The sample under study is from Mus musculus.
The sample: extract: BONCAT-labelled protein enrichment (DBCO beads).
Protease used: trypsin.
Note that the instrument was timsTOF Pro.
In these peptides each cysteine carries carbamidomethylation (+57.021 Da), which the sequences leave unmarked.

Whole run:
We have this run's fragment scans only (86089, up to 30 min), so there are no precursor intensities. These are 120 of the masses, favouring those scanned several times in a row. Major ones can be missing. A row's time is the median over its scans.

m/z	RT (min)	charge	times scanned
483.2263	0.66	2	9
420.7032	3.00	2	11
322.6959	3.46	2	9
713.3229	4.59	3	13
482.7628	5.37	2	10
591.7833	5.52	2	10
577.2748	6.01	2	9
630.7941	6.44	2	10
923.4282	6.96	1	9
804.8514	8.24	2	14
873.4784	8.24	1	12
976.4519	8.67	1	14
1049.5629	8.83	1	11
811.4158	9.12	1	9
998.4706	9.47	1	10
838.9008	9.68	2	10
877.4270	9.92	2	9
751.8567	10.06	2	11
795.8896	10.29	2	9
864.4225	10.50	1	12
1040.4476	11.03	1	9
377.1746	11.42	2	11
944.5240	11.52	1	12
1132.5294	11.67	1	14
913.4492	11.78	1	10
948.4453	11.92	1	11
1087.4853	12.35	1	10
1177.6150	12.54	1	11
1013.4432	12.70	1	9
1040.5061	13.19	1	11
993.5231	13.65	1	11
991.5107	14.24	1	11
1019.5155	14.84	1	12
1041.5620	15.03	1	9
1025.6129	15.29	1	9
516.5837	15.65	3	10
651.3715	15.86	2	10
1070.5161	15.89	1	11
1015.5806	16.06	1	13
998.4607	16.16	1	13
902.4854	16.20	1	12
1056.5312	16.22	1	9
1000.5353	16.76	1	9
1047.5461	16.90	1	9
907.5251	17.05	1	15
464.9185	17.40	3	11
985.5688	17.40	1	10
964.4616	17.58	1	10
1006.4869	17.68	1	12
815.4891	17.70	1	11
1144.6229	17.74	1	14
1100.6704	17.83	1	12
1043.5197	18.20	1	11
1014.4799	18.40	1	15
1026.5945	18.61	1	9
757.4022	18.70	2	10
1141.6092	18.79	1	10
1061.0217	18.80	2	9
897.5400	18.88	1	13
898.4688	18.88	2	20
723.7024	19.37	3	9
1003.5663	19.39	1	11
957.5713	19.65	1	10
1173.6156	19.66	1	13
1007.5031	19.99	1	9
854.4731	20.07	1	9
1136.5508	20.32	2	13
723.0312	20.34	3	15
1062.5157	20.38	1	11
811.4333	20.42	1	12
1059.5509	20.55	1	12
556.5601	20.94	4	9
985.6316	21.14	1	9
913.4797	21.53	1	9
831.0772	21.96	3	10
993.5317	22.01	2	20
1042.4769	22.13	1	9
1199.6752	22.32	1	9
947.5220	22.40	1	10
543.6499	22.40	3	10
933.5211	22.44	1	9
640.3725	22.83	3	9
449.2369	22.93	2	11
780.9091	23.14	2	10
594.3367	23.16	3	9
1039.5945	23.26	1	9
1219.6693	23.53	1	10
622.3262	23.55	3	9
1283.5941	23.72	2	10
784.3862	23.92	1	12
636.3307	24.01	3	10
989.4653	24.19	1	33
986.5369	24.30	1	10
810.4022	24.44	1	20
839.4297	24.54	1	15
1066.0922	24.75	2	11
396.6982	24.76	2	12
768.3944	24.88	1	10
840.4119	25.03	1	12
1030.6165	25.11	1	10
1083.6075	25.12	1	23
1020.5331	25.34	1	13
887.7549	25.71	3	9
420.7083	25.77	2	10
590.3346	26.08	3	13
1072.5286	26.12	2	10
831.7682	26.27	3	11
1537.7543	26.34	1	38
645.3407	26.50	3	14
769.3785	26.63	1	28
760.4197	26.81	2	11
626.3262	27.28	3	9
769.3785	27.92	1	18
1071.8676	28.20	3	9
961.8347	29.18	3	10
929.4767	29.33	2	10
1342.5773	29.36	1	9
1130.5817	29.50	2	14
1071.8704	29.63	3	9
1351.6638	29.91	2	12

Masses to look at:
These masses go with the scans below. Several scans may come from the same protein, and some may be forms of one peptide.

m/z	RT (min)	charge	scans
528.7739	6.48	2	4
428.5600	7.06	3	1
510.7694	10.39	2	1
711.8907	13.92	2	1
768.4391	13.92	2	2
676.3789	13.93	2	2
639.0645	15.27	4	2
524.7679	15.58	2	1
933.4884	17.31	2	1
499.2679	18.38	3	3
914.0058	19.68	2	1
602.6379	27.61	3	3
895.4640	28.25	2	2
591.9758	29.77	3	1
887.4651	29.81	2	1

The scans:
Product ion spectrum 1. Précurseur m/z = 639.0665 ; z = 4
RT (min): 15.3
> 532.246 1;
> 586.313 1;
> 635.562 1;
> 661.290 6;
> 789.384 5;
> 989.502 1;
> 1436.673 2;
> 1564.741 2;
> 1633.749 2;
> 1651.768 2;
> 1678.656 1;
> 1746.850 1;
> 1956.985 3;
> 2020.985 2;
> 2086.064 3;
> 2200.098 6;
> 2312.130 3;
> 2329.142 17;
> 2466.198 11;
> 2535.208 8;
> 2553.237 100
Peptide: SHENEAEALRGEIQSLKEENNR
ID confidence: 0.99
Protein: Unconventional myosin-Va (Myo5a, Q99104)
Peak annotations:
  532.246 y4
  586.313 y15 3+
  661.290 y5
  789.384 y6
  989.502 y8
  1436.673 b13
  1564.741 b14
  1633.749 b15-H2O
  1651.768 b15
  1746.850 b16-H2O
  2086.064 y18
  2200.098 y19
  2312.130 y20-NH3
  2329.142 y20
  2466.198 y21
  2553.237 precursor

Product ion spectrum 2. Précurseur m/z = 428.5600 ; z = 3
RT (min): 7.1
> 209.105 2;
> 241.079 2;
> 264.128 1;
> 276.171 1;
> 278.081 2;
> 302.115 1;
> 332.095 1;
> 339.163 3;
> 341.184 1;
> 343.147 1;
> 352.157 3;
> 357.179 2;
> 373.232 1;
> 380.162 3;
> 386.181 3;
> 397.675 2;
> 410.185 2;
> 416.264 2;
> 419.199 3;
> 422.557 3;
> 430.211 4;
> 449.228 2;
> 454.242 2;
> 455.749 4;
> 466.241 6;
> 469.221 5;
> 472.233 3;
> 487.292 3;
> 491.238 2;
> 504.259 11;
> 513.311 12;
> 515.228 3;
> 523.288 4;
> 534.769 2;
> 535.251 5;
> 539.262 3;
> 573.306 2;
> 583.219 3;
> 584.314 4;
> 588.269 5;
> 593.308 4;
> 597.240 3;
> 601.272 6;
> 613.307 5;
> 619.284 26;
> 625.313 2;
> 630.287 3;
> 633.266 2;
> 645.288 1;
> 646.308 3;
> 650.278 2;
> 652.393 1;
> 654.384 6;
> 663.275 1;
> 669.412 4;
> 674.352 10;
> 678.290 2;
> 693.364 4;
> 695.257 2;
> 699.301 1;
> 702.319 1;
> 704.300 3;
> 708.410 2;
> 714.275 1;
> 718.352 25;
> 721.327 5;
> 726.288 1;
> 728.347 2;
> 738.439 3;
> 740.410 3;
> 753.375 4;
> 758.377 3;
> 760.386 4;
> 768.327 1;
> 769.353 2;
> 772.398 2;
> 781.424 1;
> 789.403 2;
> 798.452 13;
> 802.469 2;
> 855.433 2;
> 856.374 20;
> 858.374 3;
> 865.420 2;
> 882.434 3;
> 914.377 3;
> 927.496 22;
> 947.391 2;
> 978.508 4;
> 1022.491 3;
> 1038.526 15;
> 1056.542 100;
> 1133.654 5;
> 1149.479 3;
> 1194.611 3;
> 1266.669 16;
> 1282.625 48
Peptide: (+27.99)-AKEEERPQIR
ID confidence: 0.85
Protein: Unconventional myosin-Va (Myo5a, Q99104)
Peak annotations:
  339.163 b3-H2O
  357.179 b3
  386.181 b6 2+
  416.264 y3
  422.557 precursor-H2O 3+
  513.311 y4
  584.314 y9-NH3 2+
  597.240 b5-H2O
  652.393 y5-NH3
  669.412 y5
  781.424 y6-NH3
  798.452 y6
  927.496 y7
  1038.526 y8-H2O
  1056.542 y8

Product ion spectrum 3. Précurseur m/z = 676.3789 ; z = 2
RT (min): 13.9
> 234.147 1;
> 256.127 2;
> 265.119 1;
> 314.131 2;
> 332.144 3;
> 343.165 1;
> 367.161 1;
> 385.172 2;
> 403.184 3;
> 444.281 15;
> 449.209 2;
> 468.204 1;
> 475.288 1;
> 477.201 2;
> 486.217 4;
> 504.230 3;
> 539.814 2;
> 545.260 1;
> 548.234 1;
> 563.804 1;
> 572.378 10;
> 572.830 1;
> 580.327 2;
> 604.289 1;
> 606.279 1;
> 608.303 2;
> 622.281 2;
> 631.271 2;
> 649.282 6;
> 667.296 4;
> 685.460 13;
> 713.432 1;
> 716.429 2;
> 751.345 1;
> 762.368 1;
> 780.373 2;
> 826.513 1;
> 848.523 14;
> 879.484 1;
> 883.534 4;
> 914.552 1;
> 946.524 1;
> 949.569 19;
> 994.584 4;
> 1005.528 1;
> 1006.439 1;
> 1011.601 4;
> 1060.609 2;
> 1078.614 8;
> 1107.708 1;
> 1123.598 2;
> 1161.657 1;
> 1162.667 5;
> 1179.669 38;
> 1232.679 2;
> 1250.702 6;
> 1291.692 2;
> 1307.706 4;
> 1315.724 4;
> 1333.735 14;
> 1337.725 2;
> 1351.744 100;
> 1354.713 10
Peptide: TATETYIKPISK
ID confidence: 0.99
Protein: Unconventional myosin-Va (Myo5a, Q99104)
Peak annotations:
  234.147 y2
  256.127 b3-H2O
  265.119 int TY
  332.144 int TET
  385.172 b4-H2O
  403.184 b4
  444.281 y4
  475.288 y8 2+
  486.217 b5-H2O
  504.230 b5
  539.814 y9 2+
  572.378 y5
  649.282 b6-H2O
  667.296 b6
  685.460 y6
  762.368 b7-H2O
  780.373 b7
  848.523 y7
  949.569 y8
  1005.528 b9
  1060.609 y9-H2O
  1078.614 y9
  1161.657 y10-H2O
  1179.669 y10
  1232.679 y11-H2O
  1250.702 y11
  1351.744 precursor

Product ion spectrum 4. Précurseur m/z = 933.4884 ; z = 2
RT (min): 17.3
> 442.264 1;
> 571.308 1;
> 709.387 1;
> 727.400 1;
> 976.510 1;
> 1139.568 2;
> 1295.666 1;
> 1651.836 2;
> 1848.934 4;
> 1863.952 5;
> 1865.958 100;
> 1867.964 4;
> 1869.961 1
Peptide: LTNLEGVYNSETEKLR
ID confidence: 0.90
Protein: Unconventional myosin-Va (Myo5a, Q99104)
Peak annotations:
  442.264 b4
  571.308 b5
  709.387 b7-H2O
  727.400 b7
  976.510 y8
  1139.568 y9
  1295.666 y11
  1651.836 y14
  1865.958 precursor

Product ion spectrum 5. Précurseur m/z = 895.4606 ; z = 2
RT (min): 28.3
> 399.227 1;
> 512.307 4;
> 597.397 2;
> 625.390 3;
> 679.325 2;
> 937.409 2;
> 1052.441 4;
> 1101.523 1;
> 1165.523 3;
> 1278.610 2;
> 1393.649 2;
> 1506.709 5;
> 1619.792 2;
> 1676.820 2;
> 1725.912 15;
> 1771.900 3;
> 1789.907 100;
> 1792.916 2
Peptide: LGILDLLDEECKM(+15.99)PK
ID confidence: 0.99
Protein: Unconventional myosin-Va (Myo5a, Q99104)
Peak annotations:
  512.307 b5
  597.397 a6
  625.390 b6
  679.325 y5
  937.409 y7
  1052.441 y8
  1101.523 y9-CH4SO
  1165.523 y9
  1278.610 y10
  1393.649 y11
  1506.709 y12
  1619.792 y13
  1676.820 y14
  1789.907 precursor

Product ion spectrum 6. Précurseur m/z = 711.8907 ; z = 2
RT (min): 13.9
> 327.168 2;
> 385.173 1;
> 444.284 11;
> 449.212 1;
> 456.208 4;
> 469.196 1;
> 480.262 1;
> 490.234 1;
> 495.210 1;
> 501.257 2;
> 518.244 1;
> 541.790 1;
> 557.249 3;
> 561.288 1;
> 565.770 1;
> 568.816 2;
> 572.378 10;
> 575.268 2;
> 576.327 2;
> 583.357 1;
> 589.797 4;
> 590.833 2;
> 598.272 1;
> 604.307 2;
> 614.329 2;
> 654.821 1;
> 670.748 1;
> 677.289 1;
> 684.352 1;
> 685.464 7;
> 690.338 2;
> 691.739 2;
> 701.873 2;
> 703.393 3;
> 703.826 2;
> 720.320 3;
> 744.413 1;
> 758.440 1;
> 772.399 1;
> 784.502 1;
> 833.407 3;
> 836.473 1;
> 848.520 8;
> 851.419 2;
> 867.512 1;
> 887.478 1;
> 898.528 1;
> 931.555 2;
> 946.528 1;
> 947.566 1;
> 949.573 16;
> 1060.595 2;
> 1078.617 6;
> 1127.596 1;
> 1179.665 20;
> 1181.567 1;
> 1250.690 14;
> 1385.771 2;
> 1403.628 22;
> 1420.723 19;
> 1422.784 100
Relative to scan 3, this peptide measures about 71.02 Da heavier. Recurring here: that scan's y4, y5, y6, y7, y8, y9, y10 and y11. Moved by the same mass: scan 3's b5 to 575.268 (b6 here).
Peptide: ATATETYIKPISK
ID confidence: 0.99
Protein: Unconventional myosin-Va (Myo5a, Q99104)
Peak annotations:
  327.168 b4-H2O
  444.284 y4
  456.208 b5-H2O
  495.210 int TETY
  572.378 y5
  575.268 b6
  685.464 y6
  720.320 b7-H2O
  833.407 b8-H2O
  848.520 y7
  851.419 b8
  931.555 y8-H2O
  949.573 y8
  1060.595 y9-H2O
  1078.617 y9
  1179.665 y10
  1250.690 y11
  1422.784 precursor

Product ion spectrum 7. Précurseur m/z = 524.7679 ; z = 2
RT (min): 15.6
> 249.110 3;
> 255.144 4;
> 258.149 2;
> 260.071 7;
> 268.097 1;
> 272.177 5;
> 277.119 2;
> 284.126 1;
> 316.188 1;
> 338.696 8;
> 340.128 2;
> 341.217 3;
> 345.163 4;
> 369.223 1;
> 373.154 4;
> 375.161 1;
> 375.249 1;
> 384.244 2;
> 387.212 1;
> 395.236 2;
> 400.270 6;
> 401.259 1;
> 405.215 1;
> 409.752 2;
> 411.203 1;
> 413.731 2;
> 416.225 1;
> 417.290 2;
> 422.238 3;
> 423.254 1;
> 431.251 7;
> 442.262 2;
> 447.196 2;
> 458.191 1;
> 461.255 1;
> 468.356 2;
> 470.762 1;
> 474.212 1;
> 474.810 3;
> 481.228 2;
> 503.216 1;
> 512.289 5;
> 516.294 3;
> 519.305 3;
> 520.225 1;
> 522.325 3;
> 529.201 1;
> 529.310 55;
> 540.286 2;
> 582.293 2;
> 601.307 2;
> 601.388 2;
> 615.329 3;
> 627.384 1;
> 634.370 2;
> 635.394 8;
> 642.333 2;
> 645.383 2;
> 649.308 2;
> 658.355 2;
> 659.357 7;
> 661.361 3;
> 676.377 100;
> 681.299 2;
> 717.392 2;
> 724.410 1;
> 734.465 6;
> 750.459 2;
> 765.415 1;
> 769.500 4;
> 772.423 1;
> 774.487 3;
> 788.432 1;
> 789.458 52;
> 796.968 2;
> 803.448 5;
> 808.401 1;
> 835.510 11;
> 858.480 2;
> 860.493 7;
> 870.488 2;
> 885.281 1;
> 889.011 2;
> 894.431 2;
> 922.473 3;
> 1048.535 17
Peptide: (+27.99)-CALFEKPR
ID confidence: 0.90
Protein: Unconventional myosin-Va (Myo5a, Q99104)
Peak annotations:
  255.144 y2-NH3
  260.071 b2
  272.177 y2
  277.119 int FE
  338.696 y5 2+
  345.163 a3
  373.154 b3
  395.236 y6 2+
  400.270 y3
  405.215 int FEK
  422.238 y7-NH3 2+
  512.289 y4-NH3
  520.225 b4
  529.310 y4
  658.355 y5-H2O
  659.357 y5-NH3
  676.377 y5
  772.423 y6-NH3
  789.458 y6
  860.493 y7
  1048.535 precursor

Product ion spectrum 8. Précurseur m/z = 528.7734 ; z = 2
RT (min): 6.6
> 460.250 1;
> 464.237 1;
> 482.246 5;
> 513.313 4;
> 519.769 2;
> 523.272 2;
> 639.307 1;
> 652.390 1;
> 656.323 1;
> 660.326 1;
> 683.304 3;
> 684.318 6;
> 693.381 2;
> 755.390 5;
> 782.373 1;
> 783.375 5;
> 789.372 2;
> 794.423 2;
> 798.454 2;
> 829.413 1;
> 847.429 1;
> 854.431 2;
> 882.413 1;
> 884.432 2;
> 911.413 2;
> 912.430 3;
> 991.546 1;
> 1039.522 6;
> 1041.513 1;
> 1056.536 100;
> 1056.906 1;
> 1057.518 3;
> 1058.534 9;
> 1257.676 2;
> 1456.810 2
Peptide: EEERPQIR
ID confidence: 0.90
Protein: Unconventional myosin-Va (Myo5a, Q99104)
Peak annotations:
  513.313 y4
  519.769 precursor-H2O 2+
  652.390 y5-NH3
  798.454 y6
  1056.536 precursor

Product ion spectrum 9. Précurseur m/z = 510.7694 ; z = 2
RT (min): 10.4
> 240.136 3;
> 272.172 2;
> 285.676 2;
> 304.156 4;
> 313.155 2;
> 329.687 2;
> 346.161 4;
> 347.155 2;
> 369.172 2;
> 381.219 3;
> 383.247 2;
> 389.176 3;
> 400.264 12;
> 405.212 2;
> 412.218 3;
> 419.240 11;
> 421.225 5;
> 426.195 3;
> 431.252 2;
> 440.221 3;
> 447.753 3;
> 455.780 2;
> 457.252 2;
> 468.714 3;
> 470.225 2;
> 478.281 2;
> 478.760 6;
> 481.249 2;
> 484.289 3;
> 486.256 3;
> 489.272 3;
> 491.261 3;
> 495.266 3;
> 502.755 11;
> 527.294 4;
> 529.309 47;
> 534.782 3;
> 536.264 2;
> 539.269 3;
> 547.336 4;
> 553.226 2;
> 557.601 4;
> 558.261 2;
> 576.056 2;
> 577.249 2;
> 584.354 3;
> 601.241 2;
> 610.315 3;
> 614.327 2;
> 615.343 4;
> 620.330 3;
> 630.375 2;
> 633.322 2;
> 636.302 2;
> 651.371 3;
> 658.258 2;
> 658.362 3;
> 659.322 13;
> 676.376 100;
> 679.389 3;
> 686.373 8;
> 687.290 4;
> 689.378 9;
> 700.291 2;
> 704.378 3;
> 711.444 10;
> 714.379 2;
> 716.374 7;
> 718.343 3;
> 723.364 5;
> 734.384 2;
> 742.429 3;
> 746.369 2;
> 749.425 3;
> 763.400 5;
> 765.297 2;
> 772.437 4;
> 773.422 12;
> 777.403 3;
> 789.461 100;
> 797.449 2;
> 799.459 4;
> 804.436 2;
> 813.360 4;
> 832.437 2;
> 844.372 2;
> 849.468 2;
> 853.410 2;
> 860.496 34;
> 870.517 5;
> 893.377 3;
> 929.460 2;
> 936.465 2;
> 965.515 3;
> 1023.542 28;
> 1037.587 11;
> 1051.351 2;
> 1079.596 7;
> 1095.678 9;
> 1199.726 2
Relative to scan 7, this peptide measures about 28.00 Da lighter. Shared peaks include scan 7's y2, y3, y4, y5, y6 and y7.
Peptide: CALFEKPR
ID confidence: 0.99
Protein: Unconventional myosin-Va (Myo5a, Q99104)
Peak annotations:
  272.172 y2
  329.687 y5-H2O 2+
  400.264 y3
  405.212 int FEK
  529.309 y4
  658.362 y5-H2O
  676.376 y5
  772.437 y6-NH3
  789.461 y6
  860.496 y7

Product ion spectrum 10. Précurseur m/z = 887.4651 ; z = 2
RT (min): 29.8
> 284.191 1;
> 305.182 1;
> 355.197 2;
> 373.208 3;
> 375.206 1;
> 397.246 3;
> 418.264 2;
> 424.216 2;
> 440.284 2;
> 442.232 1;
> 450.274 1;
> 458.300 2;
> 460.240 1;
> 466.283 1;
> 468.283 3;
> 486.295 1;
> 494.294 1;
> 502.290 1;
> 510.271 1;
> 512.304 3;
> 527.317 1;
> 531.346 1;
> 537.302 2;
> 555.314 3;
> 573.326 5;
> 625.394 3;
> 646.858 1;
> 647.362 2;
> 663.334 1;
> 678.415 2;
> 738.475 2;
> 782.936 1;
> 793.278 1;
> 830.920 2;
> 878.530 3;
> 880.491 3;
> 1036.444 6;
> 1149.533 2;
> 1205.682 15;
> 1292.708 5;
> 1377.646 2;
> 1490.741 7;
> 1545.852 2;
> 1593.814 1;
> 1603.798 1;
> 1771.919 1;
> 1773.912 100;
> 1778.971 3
Compared with scan 5, this peptide measures about 15.99 Da lighter. The peaks in common include that scan's b5 and b6. Moved by the same mass: that scan's y5 to 663.334, y8 to 1036.444, y9 to 1149.533, y11 to 1377.646, y12 to 1490.741.
Peptide: LGILDLLDEECKMPK
ID confidence: 0.90
Protein: Unconventional myosin-Va (Myo5a, Q99104)
Peak annotations:
  375.206 y3
  494.294 b5-H2O
  512.304 b5
  625.394 b6
  663.334 y5
  738.475 b7
  830.920 y14 2+
  1036.444 y8
  1149.533 y9
  1377.646 y11
  1490.741 y12
  1603.798 y13
  1773.912 precursor

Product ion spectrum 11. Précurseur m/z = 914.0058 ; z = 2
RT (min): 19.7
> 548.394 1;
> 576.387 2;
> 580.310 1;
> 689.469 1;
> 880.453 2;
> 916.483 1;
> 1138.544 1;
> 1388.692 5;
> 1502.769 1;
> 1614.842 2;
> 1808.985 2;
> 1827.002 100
Peptide: VLLLHLEEGKDLEYR
ID confidence: 0.90
Protein: Unconventional myosin-Va (Myo5a, Q99104)
Peak annotations:
  548.394 a5
  576.387 b5
  580.310 y4
  689.469 b6
  880.453 y7
  1138.544 y9
  1388.692 y11
  1614.842 y13
  1827.002 precursor

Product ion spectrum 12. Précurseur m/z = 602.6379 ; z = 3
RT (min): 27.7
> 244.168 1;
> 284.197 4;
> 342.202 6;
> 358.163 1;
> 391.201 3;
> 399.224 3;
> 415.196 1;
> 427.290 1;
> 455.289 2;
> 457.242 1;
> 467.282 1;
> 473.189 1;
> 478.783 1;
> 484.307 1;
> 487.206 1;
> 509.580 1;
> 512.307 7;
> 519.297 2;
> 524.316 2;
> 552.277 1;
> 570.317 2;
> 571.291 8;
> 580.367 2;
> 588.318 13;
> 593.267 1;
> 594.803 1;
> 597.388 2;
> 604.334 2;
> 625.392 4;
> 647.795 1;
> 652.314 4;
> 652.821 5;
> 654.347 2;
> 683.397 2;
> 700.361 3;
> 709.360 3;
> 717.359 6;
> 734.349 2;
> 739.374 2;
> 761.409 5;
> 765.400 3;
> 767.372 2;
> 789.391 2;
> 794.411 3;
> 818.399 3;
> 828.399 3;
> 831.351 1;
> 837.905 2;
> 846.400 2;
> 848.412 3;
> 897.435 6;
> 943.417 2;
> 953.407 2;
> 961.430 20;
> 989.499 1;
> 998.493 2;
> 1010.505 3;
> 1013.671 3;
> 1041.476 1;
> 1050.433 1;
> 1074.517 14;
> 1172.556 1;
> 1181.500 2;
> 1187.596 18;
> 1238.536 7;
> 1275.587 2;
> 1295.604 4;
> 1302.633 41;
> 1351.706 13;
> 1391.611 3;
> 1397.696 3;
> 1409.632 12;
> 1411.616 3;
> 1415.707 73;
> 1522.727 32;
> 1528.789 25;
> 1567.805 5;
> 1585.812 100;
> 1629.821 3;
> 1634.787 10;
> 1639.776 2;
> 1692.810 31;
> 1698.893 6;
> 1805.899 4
Relative to scan 10, the neutral mass is about 31.98 Da heavier. Recurring here: scan 10's b5 and b6. Moved by the same mass: scan 10's y9 to 1181.500, y11 to 1409.632, y12 to 1522.727.
Peptide: LGILDLLDEECKM(+31.99)PK
ID confidence: 0.85
Protein: Unconventional myosin-Va (Myo5a, Q99104)
Peak annotations:
  244.168 y2
  284.197 b3
  512.307 b5
  625.392 b6
  647.795 y10 2+
  700.361 b12 2+
  818.399 y13 2+
  837.905 y14-H2O 2+
  953.407 y7
  1050.433 y8-H2O
  1181.500 y9
  1391.611 y11-H2O
  1409.632 y11
  1522.727 y12
  1692.810 y14
  1805.899 precursor

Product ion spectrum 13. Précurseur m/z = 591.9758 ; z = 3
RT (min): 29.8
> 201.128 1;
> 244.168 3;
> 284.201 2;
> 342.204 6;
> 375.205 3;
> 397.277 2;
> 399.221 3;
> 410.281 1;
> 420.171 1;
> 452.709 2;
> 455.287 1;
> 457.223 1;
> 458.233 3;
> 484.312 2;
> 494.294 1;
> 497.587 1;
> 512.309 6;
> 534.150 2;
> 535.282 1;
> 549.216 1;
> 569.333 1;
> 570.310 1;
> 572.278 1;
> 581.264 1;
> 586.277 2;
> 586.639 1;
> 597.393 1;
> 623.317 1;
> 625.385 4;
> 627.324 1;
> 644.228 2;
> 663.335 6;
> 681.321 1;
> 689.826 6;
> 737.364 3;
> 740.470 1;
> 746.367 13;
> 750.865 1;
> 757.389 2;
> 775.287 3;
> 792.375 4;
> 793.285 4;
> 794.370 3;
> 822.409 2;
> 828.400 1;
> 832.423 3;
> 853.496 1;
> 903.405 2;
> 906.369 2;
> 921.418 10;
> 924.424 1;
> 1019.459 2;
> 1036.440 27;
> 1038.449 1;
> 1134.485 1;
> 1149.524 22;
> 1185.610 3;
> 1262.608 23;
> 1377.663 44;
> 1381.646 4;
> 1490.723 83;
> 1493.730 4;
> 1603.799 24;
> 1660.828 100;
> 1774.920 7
Same neutral mass as scan 10, at another charge and at about the same time. Shared peaks include that scan's b6, y3, y5, y8, y9, y11, y12 and y13.
Peptide: LGILDLLDEECKMPK
ID confidence: 0.99
Protein: Unconventional myosin-Va (Myo5a, Q99104)
Peak annotations:
  244.168 y2
  284.201 b3
  342.204 int ILD
  375.205 y3
  397.277 b4
  399.221 int GILD
  420.171 int CKM
  455.287 int ILDL
  484.312 a5
  494.294 b5-H2O
  512.309 b5
  534.150 int DEEC
  549.216 int ECKM
  597.393 a6
  625.385 b6
  663.335 y5
  737.364 y12-NH3 2+
  792.375 y6
  822.409 y14-NH3 2+
  853.496 b8
  903.405 y7-H2O
  921.418 y7
  1036.440 y8
  1149.524 y9
  1262.608 y10
  1377.663 y11
  1490.723 y12
  1603.799 y13
  1660.828 y14

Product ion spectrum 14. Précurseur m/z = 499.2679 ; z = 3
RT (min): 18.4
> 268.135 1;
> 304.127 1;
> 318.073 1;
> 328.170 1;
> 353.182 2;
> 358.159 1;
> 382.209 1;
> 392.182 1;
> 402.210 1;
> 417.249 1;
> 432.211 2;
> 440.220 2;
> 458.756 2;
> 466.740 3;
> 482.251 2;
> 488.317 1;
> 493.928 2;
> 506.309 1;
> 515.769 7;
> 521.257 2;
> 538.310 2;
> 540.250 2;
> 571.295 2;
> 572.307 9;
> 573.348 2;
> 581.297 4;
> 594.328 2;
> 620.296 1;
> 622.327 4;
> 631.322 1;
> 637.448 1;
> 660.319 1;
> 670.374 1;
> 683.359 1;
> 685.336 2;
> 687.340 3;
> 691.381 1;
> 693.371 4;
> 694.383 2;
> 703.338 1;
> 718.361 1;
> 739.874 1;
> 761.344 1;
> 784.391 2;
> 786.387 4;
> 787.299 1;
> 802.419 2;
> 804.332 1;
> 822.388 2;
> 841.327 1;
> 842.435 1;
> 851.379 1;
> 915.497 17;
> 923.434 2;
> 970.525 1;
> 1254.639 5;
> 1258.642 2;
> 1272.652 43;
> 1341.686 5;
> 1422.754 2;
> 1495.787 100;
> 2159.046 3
Peptide: unassigned

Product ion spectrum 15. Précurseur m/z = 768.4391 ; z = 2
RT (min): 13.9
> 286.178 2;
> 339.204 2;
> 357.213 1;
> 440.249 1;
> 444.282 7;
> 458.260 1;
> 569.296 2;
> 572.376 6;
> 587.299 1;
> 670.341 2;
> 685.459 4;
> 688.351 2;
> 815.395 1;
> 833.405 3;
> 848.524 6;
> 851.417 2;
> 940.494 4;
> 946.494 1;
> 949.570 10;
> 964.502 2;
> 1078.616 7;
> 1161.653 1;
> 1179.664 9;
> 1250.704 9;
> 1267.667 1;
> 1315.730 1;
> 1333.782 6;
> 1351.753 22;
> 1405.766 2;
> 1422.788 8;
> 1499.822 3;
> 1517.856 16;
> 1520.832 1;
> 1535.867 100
Relative to scan 6, the neutral mass is about 113.10 Da heavier. Shared peaks include scan 6's y4, y5, y6, y7, y8, y9, y10 and y11. Moved by the same mass: that scan's b6 to 688.351 (b7 here), b8 to 964.502 (b9 here).
Peptide: LATATETYIKPISK
ID confidence: 0.99
Protein: Unconventional myosin-Va (Myo5a, Q99104)
Peak annotations:
  286.178 b3
  339.204 b4-H2O
  357.213 b4
  440.249 b5-H2O
  444.282 y4
  458.260 b5
  569.296 b6-H2O
  572.376 y5
  587.299 b6
  670.341 b7-H2O
  685.459 y6
  688.351 b7
  833.405 b8-H2O
  848.524 y7
  851.417 b8
  946.494 b9-H2O
  949.570 y8
  964.502 b9
  1078.616 y9
  1161.653 y10-H2O
  1179.664 y10
  1250.704 y11
  1351.753 y12
  1405.766 y13-NH3
  1422.788 y13
  1535.867 precursor

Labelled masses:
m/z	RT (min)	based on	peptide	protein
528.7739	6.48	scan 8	EEERPQIR	Myo5a
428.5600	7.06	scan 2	(+27.99)-AKEEERPQIR	Myo5a
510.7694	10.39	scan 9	CALFEKPR	Myo5a
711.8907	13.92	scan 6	ATATETYIKPISK	Myo5a
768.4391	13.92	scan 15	LATATETYIKPISK	Myo5a
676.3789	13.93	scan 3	TATETYIKPISK	Myo5a
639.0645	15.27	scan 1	SHENEAEALRGEIQSLKEENNR	Myo5a
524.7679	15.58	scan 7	(+27.99)-CALFEKPR	Myo5a
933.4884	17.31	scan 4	LTNLEGVYNSETEKLR	Myo5a
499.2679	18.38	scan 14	unknown	-
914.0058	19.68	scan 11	VLLLHLEEGKDLEYR	Myo5a
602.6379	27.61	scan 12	LGILDLLDEECKM(+31.99)PK	Myo5a
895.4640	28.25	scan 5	LGILDLLDEECKM(+15.99)PK	Myo5a
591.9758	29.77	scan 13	LGILDLLDEECKMPK	Myo5a
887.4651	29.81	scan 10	LGILDLLDEECKMPK	Myo5a

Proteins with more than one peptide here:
- Scans 1, 2, 3, 4, 5, 6, 7, 8, 9, 10, 11, 12, 13 and 15: 10 peptides of Unconventional myosin-Va (Myo5a, Q99104). These scans cover residues 37-51, 380-393, 503-517, 535-542, 950-965, 1188-1197 and 1332-1353 of its 1853 residues.